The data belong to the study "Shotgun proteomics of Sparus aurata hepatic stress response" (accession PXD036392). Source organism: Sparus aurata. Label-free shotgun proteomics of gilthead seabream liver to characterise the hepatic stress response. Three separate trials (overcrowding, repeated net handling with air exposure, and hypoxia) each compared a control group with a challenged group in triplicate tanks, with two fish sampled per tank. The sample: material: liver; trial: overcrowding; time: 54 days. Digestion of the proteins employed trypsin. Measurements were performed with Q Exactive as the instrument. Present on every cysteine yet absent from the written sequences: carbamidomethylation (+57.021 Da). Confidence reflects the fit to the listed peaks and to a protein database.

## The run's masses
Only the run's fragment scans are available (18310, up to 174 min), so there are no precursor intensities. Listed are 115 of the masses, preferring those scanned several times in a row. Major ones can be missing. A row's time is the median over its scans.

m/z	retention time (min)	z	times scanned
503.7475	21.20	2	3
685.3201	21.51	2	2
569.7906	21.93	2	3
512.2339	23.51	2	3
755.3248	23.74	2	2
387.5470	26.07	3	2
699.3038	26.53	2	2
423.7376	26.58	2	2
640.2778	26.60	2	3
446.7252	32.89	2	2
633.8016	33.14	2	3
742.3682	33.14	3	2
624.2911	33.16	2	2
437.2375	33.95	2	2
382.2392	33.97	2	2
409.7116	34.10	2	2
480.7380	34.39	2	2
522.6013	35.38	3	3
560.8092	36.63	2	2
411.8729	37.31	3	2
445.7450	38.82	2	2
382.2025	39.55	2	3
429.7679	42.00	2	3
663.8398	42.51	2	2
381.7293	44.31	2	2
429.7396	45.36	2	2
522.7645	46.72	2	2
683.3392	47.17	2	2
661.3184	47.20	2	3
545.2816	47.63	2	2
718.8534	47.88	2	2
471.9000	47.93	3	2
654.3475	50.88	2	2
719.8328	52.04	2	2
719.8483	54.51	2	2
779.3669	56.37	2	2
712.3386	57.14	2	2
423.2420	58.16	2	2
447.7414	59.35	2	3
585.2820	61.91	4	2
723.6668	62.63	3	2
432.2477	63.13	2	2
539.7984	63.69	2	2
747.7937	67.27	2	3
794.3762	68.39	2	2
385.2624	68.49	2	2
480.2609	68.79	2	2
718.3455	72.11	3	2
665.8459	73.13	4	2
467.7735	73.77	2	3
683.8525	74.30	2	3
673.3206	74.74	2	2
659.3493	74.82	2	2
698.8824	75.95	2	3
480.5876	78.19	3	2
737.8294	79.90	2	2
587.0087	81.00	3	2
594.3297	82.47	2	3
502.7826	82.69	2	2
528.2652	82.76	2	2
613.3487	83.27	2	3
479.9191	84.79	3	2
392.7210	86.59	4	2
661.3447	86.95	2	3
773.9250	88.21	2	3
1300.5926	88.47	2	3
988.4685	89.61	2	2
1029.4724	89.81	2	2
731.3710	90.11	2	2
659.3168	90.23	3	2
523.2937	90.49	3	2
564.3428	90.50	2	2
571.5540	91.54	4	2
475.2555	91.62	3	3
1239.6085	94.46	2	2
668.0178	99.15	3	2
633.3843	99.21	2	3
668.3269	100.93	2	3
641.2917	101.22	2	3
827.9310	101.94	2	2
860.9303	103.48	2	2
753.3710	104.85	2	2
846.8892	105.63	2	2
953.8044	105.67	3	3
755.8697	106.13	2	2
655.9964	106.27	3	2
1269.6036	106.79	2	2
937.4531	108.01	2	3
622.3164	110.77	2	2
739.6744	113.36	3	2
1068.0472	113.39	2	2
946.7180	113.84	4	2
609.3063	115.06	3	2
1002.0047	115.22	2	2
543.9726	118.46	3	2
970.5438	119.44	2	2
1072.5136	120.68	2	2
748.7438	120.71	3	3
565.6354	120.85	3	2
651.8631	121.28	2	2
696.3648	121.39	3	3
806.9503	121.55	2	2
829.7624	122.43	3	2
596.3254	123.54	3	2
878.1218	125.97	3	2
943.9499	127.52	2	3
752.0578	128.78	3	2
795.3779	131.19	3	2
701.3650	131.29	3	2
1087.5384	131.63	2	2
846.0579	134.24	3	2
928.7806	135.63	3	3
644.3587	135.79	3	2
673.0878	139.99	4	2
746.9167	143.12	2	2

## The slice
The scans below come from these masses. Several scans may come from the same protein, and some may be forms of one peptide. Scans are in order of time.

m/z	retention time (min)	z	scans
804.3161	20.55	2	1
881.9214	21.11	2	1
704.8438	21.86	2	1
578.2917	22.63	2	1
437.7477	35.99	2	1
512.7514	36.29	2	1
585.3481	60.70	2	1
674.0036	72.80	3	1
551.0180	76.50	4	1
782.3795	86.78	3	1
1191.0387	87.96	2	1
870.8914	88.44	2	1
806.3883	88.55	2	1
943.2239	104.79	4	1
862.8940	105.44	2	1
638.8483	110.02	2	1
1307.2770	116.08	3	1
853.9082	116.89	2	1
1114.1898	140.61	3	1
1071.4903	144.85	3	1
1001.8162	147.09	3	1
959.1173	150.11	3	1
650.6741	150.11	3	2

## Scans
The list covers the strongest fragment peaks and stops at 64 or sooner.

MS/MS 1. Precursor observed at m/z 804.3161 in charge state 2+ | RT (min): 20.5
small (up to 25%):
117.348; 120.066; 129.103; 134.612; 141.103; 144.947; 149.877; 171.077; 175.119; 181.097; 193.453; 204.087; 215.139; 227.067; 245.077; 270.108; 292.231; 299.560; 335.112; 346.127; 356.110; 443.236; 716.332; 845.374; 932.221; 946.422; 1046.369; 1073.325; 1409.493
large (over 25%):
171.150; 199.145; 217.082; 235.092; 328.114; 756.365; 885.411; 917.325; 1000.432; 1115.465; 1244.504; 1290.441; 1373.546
Interpretation: VVGNRDDEDDEEDT
Reliability: almost certain
Close rivals: -
Source protein: Thioredoxin-related transmembrane protein 1 (TMX1, A0A671WCC4)
Identified fragments:
y1 120.07
a2 171.15
b2 199.15
y2-H2O 217.08
internal-DE-H2O 227.07
y2 235.09
internal-DE 245.08
y3-H2O 346.13
b7 756.37
b8 885.41
b9 1000.43
b10 1115.47
b11 1244.50
b12 1373.55
y12 1409.49

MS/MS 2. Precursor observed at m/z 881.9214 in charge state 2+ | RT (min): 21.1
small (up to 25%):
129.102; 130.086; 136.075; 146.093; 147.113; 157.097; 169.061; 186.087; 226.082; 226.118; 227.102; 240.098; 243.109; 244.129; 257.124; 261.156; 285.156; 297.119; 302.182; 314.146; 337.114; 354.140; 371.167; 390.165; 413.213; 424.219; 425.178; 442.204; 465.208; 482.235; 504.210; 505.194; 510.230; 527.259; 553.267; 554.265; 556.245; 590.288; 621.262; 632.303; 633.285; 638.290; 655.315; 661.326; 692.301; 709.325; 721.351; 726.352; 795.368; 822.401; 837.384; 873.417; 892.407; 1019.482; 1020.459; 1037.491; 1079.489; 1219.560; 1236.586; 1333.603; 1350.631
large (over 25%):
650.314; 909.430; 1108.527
Interpretation: VGQQNQAQSTAPEYNK
Reliability: almost certain
Close rivals: -
Source protein: Far upstream element (FUSE) binding protein 3 (FUBP3, A0A671YSK0)
Identified fragments:
a2 129.10
y1-NH3 130.09
imm. Y 136.08
y1 147.11
b2 157.10
internal-GQ 186.09
internal-PE 227.10
internal-QN 243.11
y2-NH3 244.13
internal-QQ 257.12
y2 261.16
b3 285.16
internal-GQQ 314.15
internal-QQN 371.17
internal-PEY 390.17
b4 413.21
y3 424.22
internal-QNQA 442.20
internal-PEYN 504.21
b5-NH3 510.23
b5 527.26
y5-H2O 632.30
y5-NH3 633.29
b6-NH3 638.29
y5 650.31
b6 655.32
b7-NH3 709.33
y6 721.35
b7 726.35
y14-NH3²⁺ 795.37
y7 822.40
b8-NH3 837.38
y8-NH3 892.41
y8 909.43
y9-H2O 1019.48
y9-NH3 1020.46
y9 1037.49
y10 1108.53
y11-NH3 1219.56
y11 1236.59
y12-NH3 1333.60
y12 1350.63

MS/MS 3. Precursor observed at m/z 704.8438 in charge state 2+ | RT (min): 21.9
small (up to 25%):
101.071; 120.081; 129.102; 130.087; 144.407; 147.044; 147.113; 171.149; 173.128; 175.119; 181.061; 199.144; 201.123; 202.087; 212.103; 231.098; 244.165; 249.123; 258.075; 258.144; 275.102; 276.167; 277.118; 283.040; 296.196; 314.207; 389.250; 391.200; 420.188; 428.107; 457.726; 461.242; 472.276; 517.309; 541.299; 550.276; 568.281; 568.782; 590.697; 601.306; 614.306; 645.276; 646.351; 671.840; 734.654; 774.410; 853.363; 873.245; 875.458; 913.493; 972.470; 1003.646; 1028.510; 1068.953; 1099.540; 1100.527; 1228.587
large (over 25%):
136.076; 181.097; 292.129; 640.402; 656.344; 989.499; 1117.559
Interpretation: YQQNTQEQITR
Reliability: almost certain
Close rivals: -
Source protein: Tetraspanin (CD151, A0A671TQQ9)
Identified fragments:
imm. Q 101.07
imm. Y 136.08
y1 175.12
b2-NH3 275.10
y2 276.17
b2 292.13
y3 389.25
b3 420.19
y4 517.31
y9-H2O²⁺ 550.28
y10-H2O²⁺ 614.31
y5 646.35
y6 774.41
y7 875.46
y8-NH3 972.47
y8 989.50
y9-H2O 1099.54
y9-NH3 1100.53
y9 1117.56
y10-NH3 1228.59

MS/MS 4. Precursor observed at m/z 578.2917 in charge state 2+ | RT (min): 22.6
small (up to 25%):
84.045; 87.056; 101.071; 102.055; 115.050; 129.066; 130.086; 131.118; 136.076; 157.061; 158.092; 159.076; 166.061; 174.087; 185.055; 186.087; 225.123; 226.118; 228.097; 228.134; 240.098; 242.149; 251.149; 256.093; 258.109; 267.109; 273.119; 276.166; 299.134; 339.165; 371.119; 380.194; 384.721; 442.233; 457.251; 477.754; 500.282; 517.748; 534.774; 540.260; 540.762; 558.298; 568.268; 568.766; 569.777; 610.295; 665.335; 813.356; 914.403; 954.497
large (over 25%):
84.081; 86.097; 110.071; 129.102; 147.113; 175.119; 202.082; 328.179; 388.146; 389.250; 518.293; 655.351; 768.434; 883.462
Interpretation: SNADIHEITR
Reliability: almost certain
Close rivals: -
Source protein: Annexin (LOC115571266, A0A671XDR7)
Identified fragments:
imm. E-H2O 84.05
imm. L/I 86.10
imm. N 87.06
imm. E 102.06
imm. H 110.07
y1-NH3 158.09
a2 174.09
y1 175.12
b2-NH3 185.06
internal-NA 186.09
b2 202.08
internal-IH 251.15
b3-NH3 256.09
internal-HE 267.11
b3 273.12
y2 276.17
y5²⁺ 328.18
b4-NH3 371.12
internal-IHE 380.19
y6²⁺ 384.72
b4 388.15
y3 389.25
y7²⁺ 442.23
y8²⁺ 477.75
y4-H2O 500.28
y4 518.29
y9²⁺ 534.77
parent-NH3²⁺ 569.78
y5 655.35
y6 768.43
y7 883.46
y8 954.50

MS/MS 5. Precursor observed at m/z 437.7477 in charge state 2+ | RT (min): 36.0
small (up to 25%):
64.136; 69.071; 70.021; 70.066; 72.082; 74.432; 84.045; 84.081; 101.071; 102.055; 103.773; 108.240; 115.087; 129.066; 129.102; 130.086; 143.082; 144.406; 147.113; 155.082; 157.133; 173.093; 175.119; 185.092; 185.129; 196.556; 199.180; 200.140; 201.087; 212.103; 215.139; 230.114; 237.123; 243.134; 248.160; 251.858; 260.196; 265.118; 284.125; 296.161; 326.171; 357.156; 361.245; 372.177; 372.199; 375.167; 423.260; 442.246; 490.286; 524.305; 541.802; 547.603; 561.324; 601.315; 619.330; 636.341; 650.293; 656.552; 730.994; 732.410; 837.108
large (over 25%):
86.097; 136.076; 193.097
Interpretation: AAIEELTK
Reliability: almost certain
Close rivals: -
Source protein: Coronin (coro1a, A0A671Y936)
Identified fragments:
imm. E-H2O 84.05
imm. K-NH3 84.08
imm. L/I 86.10
imm. E 102.06
a2 115.09
y1-H2O 129.10
y1-NH3 130.09
b2 143.08
y1 147.11
y2 248.16
y3 361.25
internal-IEE 372.18
y4 490.29
y5-H2O 601.32
y5 619.33
y6 732.41

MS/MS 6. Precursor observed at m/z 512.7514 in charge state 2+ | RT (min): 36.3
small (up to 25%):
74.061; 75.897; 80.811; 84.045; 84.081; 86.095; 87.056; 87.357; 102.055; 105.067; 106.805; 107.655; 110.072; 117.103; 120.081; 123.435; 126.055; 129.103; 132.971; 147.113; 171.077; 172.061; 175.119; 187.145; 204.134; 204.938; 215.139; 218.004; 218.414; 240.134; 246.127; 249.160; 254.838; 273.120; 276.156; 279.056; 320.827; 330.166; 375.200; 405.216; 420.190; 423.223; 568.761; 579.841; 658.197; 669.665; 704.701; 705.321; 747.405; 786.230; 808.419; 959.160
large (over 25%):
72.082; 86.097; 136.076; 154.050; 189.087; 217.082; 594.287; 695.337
Interpretation: SELTGNFEK
Reliability: almost certain
Close rivals: -
Source protein: Annexin (LOC115571266, A0A671XDR7)
Identified fragments:
imm. T 74.06
imm. E-H2O 84.05
imm. K-NH3 84.08
imm. L/I 86.10
imm. N 87.06
imm. E 102.06
imm. F 120.08
y1-H2O 129.10
y1 147.11
internal-LT-CO 187.15
a2 189.09
internal-LT 215.14
b2 217.08
internal-TGN 273.12
y2 276.16
b3 330.17
y3-H2O 405.22
internal-TGNF 420.19
y3 423.22
y5 594.29
y6 695.34
y7 808.42

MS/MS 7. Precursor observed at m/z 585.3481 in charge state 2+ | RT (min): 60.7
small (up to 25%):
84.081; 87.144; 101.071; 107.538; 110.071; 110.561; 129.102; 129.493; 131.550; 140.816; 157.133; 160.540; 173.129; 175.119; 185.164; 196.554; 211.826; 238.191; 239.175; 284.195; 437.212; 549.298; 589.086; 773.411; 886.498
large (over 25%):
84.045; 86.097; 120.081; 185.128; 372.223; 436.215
Interpretation: LAVLSNSLPQK
Reliability: highly likely
Close rivals: -
Source protein: Ragulator complex protein LAMTOR1 (LAMTOR1, A0A671VJH1)
Identified fragments:
imm. Q-NH3 84.05
imm. K-NH3 84.08
imm. L/I 86.10
imm. Q 101.07
y1-H2O 129.10
a2 157.13
b2 185.13
b3 284.20
y3 372.22
y7 773.41
y8 886.50

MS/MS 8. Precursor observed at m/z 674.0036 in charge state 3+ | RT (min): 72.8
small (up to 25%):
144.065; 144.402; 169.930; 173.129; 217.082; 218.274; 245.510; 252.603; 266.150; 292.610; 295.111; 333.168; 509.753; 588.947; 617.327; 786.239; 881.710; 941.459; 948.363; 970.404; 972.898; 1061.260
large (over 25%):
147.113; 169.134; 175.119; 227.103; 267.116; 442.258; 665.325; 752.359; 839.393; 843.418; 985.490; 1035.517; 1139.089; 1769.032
Interpretation: LWSHVYAGAPVSSPEYTR
Reliability: highly likely
Close rivals: -
Source protein: Ubiquitin-conjugating enzyme E2 K (UBE2K, A0A671X7D8)
Identified fragments:
y1 175.12
y5²⁺ 333.17
y9-NH3²⁺ 509.75
y5 665.33
y6 752.36
y7 839.39
b9 985.49
y9 1035.52

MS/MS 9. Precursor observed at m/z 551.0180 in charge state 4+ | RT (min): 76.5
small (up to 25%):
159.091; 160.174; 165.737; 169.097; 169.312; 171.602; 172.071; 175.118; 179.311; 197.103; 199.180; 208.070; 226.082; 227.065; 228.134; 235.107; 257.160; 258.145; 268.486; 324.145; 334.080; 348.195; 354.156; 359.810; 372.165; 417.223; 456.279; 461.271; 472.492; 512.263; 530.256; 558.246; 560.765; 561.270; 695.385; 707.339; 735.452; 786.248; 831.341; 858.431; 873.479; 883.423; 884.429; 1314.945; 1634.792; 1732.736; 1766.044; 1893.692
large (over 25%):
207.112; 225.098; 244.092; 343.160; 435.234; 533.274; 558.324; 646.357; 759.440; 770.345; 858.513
Interpretation: GNFHLHVSNNPTLGYDPYR
Reliability: highly likely
Close rivals: -
Source protein: Alpha-2-macroglobulin bait region domain-containing protein (LOC115568978, A0A671UBV1)
Identified fragments:
b2 172.07
y1 175.12
y3-H2O 417.22
y3 435.23
b10²⁺ 560.77
b10²⁺ 13C 561.27
y6 770.35
y7 883.42

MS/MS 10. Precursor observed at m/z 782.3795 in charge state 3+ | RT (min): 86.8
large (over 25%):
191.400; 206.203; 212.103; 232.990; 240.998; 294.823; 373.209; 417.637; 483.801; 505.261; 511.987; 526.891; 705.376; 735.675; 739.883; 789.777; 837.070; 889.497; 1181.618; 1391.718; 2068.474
Interpretation: GTITEMAYSPNGAYLATVDDKK
Reliability: highly likely
Close rivals: -
Source protein: WD repeat domain 1 (WDR1, A0A671UFW9)
Identified fragments:
b4 373.21
y4 505.26
y6 705.38
y14²⁺ 739.88
y8 889.50
y13 1391.72

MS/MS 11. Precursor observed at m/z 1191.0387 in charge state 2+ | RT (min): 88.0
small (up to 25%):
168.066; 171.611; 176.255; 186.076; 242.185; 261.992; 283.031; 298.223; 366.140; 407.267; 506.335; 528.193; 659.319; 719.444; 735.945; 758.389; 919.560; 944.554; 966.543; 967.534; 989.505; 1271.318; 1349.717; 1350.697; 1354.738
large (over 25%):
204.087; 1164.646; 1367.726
Interpretation: N(HexNAc2Hex5)MTVNVVFLK
Reliability: highly likely
Close rivals: -
Source protein: N-acylethanolamine-hydrolyzing acid amidase (LOC115582598, A0A671X4U9)
Identified fragments:
oxonium HexNAc-2H2O 168.07
oxonium HexNAc-H2O 186.08
oxonium HexNAc 204.09
y2-H2O 242.19
oxonium HexHexNAc 366.14
y3 407.27
y4 506.34
oxonium Hex2HexNAc 528.19
b6 659.32
y6 719.44
b7 758.39
y8 919.56
Y0 1164.65
Y1 1367.73

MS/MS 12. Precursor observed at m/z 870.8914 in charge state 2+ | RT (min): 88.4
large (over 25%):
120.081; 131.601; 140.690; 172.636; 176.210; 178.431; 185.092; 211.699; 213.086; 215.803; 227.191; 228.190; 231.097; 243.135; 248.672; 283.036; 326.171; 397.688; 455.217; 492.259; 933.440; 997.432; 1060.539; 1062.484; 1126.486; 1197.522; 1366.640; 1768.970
Interpretation: ETLEAAEDFQDAVM(ox)R
Reliability: highly likely
Close rivals: -
Source protein: N-acylethanolamine-hydrolyzing acid amidase (LOC115582598, A0A671X4U9)
Identified fragments:
imm. F 120.08
b2-H2O 213.09
b2 231.10
b3-H2O 326.17
b4-H2O 455.22
y4 492.26
y8-CH4SO 933.44
y8 997.43
y9-CH4SO 1062.48
y9 1126.49
y10 1197.52

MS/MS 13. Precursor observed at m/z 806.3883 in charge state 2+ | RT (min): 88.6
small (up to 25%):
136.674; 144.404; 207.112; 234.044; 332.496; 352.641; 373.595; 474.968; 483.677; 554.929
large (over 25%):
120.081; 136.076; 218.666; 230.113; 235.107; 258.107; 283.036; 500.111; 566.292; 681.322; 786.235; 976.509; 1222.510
Interpretation: QESYQPVVDYIDR
Reliability: highly likely
Close rivals: -
Source protein: Septin (SEPTIN10, A0A671WNI0)
Identified fragments:
imm. Y 136.08
a2 230.11
b2 258.11
y4 566.29
y5 681.32
y8 976.51

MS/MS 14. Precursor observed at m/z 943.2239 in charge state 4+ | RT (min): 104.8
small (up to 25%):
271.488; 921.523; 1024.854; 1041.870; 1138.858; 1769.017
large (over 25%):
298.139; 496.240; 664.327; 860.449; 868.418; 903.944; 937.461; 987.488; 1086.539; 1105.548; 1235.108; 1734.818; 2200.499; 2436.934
Interpretation: SPVSAPPTAEPAPVPAEPTPAAPEENRPFSWASVTSK
Reliability: about even
Close rivals: -
Source protein: GTPase activating protein (SH3 domain) binding protein 1 (G3BP1, A0A671US19), if the peptide is right
Identified fragments:
internal-AEP 298.14
internal-PPTAE 496.24
b10 937.46
y18²⁺ 987.49
y20²⁺ 1086.54
b12 1105.55
y23²⁺ 1235.11

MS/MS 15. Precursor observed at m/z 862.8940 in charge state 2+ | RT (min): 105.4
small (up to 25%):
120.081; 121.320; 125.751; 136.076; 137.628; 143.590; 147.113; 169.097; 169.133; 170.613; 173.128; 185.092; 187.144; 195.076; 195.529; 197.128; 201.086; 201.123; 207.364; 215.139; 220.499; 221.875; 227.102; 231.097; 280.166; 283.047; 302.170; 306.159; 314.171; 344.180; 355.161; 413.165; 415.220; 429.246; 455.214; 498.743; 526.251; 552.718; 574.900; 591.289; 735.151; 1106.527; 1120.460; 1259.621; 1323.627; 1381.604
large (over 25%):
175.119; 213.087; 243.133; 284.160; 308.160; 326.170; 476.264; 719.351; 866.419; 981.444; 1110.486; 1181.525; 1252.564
Against scan 12, the neutral mass is about 15.99 Da lighter. Recurring here: scan 12's b2. Moved by the same mass: that scan's y4 to 476.26, y8 to 981.44, y9 to 1110.49, y10 to 1181.53.
Interpretation: ETLEAAEDFQDAVMR
Reliability: almost certain
Close rivals: -
Source protein: N-acylethanolamine-hydrolyzing acid amidase (LOC115582598, A0A671X4U9)
Identified fragments:
imm. F 120.08
y1 175.12
internal-TL-CO 187.14
internal-TL-H2O 197.13
internal-EA 201.09
b2-H2O 213.09
internal-TL 215.14
b2 231.10
internal-LE 243.13
y2 306.16
internal-LEA 314.17
b3-H2O 326.17
b3 344.18
internal-TLEA 415.22
b4-H2O 455.21
y4 476.26
b5-H2O 526.25
y5 591.29
y6 719.35
y7 866.42
y8 981.44
y9 1110.49
y10 1181.53
y11 1252.56
y12 1381.60

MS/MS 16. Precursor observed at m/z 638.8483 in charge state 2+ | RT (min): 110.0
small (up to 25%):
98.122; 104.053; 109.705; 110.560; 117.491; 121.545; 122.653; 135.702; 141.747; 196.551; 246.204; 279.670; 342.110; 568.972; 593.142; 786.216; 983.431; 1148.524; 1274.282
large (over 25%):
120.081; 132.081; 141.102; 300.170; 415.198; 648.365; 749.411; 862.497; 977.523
Interpretation: LWDLTTGLTTR
Reliability: highly likely
Close rivals: -
Source protein: Small ribosomal subunit protein RACK1 (RACK1, A0A671VDH3)
Identified fragments:
b2 300.17
b3 415.20
y6 648.37
y7 749.41
y8 862.50
y9 977.52

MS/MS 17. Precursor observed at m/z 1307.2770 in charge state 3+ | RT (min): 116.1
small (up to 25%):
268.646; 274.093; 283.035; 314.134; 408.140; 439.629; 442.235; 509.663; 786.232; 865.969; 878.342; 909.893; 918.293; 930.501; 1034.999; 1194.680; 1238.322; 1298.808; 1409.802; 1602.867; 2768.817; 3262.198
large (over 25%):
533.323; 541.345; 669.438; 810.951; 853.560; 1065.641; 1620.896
Interpretation: YDEEGGGEEDQDYDLSQLQQPDTIEPDAIKPVGIR
Reliability: about even
Close rivals: -
Source protein: Cadherin 2 (CDH2, A0A671YL04), if the peptide is right
Identified fragments:
internal-PDT 314.13
b3 408.14
y10²⁺ 533.32
y5 541.35
y6 669.44
y15²⁺ 810.95
y8 853.56
y16-H2O²⁺ 865.97
y17-NH3²⁺ 930.50
y10 1065.64
y11 1194.68
y15-H2O 1602.87
y15 1620.90

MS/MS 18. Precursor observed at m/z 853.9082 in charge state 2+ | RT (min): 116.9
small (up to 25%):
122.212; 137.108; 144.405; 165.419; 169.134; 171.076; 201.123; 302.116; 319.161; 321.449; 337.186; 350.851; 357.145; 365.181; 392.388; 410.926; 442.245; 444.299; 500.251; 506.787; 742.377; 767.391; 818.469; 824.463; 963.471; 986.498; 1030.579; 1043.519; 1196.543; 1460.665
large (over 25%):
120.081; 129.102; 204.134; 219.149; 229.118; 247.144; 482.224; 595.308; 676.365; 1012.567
Interpretation: FVTSGGDGMIFIYDGK
Reliability: almost certain
Close rivals: -
Source protein: WD repeat domain 1 (WDR1, A0A671UFW9)
Identified fragments:
imm. F 120.08
y1-H2O 129.10
internal-VT 201.12
y2 204.13
a2 219.15
b2 247.14
y3 319.16
y4 482.22
y5 595.31
y6 742.38
y8 986.50
y9 1043.52
y14 1460.67

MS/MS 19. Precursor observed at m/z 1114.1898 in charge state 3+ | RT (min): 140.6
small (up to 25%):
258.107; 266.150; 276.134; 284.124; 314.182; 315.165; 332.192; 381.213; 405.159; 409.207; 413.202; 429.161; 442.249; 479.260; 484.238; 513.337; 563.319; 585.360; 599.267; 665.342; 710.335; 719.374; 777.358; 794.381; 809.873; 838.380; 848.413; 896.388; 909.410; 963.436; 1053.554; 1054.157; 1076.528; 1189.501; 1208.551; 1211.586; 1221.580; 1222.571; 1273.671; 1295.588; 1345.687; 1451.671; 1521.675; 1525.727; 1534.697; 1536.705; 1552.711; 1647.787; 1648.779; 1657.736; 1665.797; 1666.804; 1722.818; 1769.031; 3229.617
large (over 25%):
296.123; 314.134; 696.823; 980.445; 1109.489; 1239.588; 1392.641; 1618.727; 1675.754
Interpretation: KSDLFQEDLYPDTIGPEPSVEADEWFQGK
Reliability: almost certain
Close rivals: -
Source protein: Coronin (coro1a, A0A671Y936)
Identified fragments:
internal-QE 258.11
internal-FQ 276.13
internal-GPE 284.12
b3-NH3 314.13
y3-H2O 314.18
y3-NH3 315.17
y3 332.19
internal-EPSV 413.20
y4 479.26
internal-PDTIG 484.24
internal-PSVEAD 599.27
y5 665.34
y12²⁺ 696.82
b6 719.37
y6-NH3 777.36
y6 794.38
y14²⁺ 809.87
y15²⁺ 838.38
b7 848.41
y7 909.41
b8 963.44
y8 980.45
b9 1076.53
y9 1109.49
y10 1208.55
a10 1211.59
b10-H2O 1221.58
b10-NH3 1222.57
b10 1239.59
y11 1295.59
y12 1392.64
b12 1451.67
y13 1521.68
b13-H2O 1534.70
b13 1552.71
y14 1618.73
b14-H2O 1647.79
b14-NH3 1648.78
y15-H2O 1657.74
b14 1665.80
b14 13C 1666.80
y15 1675.75
b15 1722.82

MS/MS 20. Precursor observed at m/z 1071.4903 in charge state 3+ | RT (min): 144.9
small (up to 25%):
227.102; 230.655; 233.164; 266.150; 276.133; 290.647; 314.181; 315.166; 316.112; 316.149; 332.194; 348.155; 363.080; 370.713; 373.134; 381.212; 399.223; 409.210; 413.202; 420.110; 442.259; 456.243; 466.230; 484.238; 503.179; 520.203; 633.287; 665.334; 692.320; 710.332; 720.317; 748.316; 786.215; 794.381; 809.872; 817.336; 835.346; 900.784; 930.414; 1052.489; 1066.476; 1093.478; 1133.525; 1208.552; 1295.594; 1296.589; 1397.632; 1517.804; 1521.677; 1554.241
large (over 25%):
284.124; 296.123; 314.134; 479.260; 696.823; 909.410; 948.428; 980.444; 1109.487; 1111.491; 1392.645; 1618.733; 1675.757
Relative to scan 19, the neutral mass is about 128.10 Da lighter. Shared peaks include that scan's y9, y11, y12, y12²⁺, y13, y14, y14²⁺ and y15. Moved by the same mass: scan 19's b7 to 720.32 (b6 here), b8 to 835.35 (b7 here), b9 to 948.43 (b8 here), b10 to 1111.49 (b9 here).
Interpretation: SDLFQEDLYPDTIGPEPSVEADEWFQGK
Reliability: almost certain
Close rivals: -
Source protein: Coronin (coro1a, A0A671Y936)
Identified fragments:
internal-PE 227.10
internal-FQ 276.13
internal-GPE 284.12
internal-PDT-H2O 296.12
internal-PDT 314.13
y3-H2O 314.18
y3-NH3 315.17
internal-EAD 316.11
b3 316.15
y3 332.19
internal-QED 373.13
internal-EPSV 413.20
y4 479.26
internal-PDTIG 484.24
internal-FQED 520.20
y5 665.33
a6 692.32
y12²⁺ 696.82
b6 720.32
y6 794.38
y14²⁺ 809.87
b7-H2O 817.34
b7 835.35
y7 909.41
b8-H2O 930.41
b8 948.43
y8 980.44
b9-H2O 1093.48
y9 1109.49
b9 1111.49
b10 1208.55
y11 1295.59
y11 13C 1296.59
y12 1392.65
y13 1521.68
y14 1618.73
y15 1675.76

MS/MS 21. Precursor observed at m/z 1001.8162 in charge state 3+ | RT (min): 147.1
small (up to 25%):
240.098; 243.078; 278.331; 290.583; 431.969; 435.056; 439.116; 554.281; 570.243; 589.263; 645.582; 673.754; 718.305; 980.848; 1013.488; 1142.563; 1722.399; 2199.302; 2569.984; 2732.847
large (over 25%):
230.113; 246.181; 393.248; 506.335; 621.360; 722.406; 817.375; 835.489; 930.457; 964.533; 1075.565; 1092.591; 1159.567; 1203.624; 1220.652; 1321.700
Interpretation: KAEMEEVITQMDNYTQQELTDLFVK
Reliability: almost certain
Close rivals: -
Source protein: Glycine--tRNA ligase (GARS1, A0A671WEN4)
Identified fragments:
internal-TQ 230.11
y2 246.18
y3 393.25
y4 506.34
b5 589.26
y5 621.36
b6 718.31
y6 722.41
b7 817.38
y7 835.49
b8 930.46
y8 964.53
b9-H2O 1013.49
y9-NH3 1075.57
y9 1092.59
b10 1159.57
y10-NH3 1203.62
y10 1220.65
y11 1321.70

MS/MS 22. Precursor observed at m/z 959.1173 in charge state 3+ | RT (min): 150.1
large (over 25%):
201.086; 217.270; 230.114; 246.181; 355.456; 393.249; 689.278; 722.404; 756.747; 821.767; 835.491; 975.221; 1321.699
Relative to scan 21, the neutral mass is about 128.10 Da lighter. Shared peaks include that scan's y2, y3, y6, y7 and y11. Shifted by that mass: scan 21's b7 to 689.28 (b6 here).
Interpretation: AEMEEVITQMDNYTQQELTDLFVK
Reliability: highly likely
Close rivals: -
Source protein: Glycine--tRNA ligase (GARS1, A0A671WEN4)
Identified fragments:
b2 201.09
internal-TQ 230.11
y2 246.18
y3 393.25
b6 689.28
y6 722.40
y7 835.49
y11 1321.70

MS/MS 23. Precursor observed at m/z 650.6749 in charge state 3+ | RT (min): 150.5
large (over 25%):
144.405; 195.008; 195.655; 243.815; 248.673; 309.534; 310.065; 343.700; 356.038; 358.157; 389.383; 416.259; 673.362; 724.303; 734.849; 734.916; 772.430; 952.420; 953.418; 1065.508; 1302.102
Interpretation: (ac)-MNVAHEVELLVQEIQR
Reliability: highly likely
Close rivals: -
Source protein: Costars family protein ABRACL (ABRACL, A0A671VU70)
Identified fragments:
y3 416.26
y5 673.36
b6 724.30
y6 772.43
b8 952.42
b9 1065.51

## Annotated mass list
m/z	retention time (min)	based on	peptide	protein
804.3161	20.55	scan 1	VVGNRDDEDDEEDT	TMX1
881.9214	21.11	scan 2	VGQQNQAQSTAPEYNK	FUBP3
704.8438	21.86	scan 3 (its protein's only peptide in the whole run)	YQQNTQEQITR	CD151 (rests on one peptide)
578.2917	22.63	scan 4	SNADIHEITR	Annexin (A0A671XDR7)
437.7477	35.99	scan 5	AAIEELTK	coro1a
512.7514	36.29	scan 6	SELTGNFEK	Annexin (A0A671XDR7)
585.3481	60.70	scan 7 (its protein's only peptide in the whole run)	LAVLSNSLPQK	LAMTOR1 (rests on one peptide)
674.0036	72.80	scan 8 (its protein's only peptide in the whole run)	LWSHVYAGAPVSSPEYTR	UBE2K (rests on one peptide)
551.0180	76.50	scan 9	GNFHLHVSNNPTLGYDPYR	Alpha-2-macroglobulin bait region domain-containing protein (A0A671UBV1)
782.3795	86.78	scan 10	GTITEMAYSPNGAYLATVDDKK	WDR1
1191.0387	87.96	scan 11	N(HexNAc2Hex5)MTVNVVFLK	N-acylethanolamine-hydrolyzing acid amidase (A0A671X4U9)
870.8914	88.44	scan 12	ETLEAAEDFQDAVM(ox)R	N-acylethanolamine-hydrolyzing acid amidase (A0A671X4U9)
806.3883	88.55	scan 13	QESYQPVVDYIDR	SEPTIN10
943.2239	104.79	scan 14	SPVSAPPTAEPAPVPAEPTPAAPEENRPFSWASVTSK (uncertain)	G3BP1, if the peptide is right
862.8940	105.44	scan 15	ETLEAAEDFQDAVMR	N-acylethanolamine-hydrolyzing acid amidase (A0A671X4U9)
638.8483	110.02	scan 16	LWDLTTGLTTR	RACK1
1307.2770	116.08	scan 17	YDEEGGGEEDQDYDLSQLQQPDTIEPDAIKPVGIR (uncertain)	CDH2, if the peptide is right
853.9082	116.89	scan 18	FVTSGGDGMIFIYDGK	WDR1
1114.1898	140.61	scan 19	KSDLFQEDLYPDTIGPEPSVEADEWFQGK	coro1a
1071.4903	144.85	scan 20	SDLFQEDLYPDTIGPEPSVEADEWFQGK	coro1a
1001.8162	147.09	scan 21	KAEMEEVITQMDNYTQQELTDLFVK	GARS1
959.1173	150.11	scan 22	AEMEEVITQMDNYTQQELTDLFVK	GARS1
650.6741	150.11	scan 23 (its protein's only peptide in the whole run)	(ac)-MNVAHEVELLVQEIQR	ABRACL (rests on one peptide)

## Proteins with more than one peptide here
- Scans 4 and 6: 2 peptides of Annexin (LOC115571266, A0A671XDR7). These scans cover residues 266-274 and 313-322 of its 515 residues.
- Scans 5, 19 and 20: 3 peptides of Coronin (coro1a, A0A671Y936). These scans cover residues 355-383 and 441-448 of its 457 residues.
- Scans 10 and 18: 2 peptides of WD repeat domain 1 (WDR1, A0A671UFW9). These scans cover residues 203-218 and 490-511 of its 602 residues.
- Scans 11, 12 and 15: 2 peptides of N-acylethanolamine-hydrolyzing acid amidase (LOC115582598, A0A671X4U9). These scans cover residues 142-151 and 213-227 of its 352 residues.
- Scans 21 and 22: 2 peptides of Glycine--tRNA ligase (GARS1, A0A671WEN4). These scans cover residues 245-269 of its 748 residues.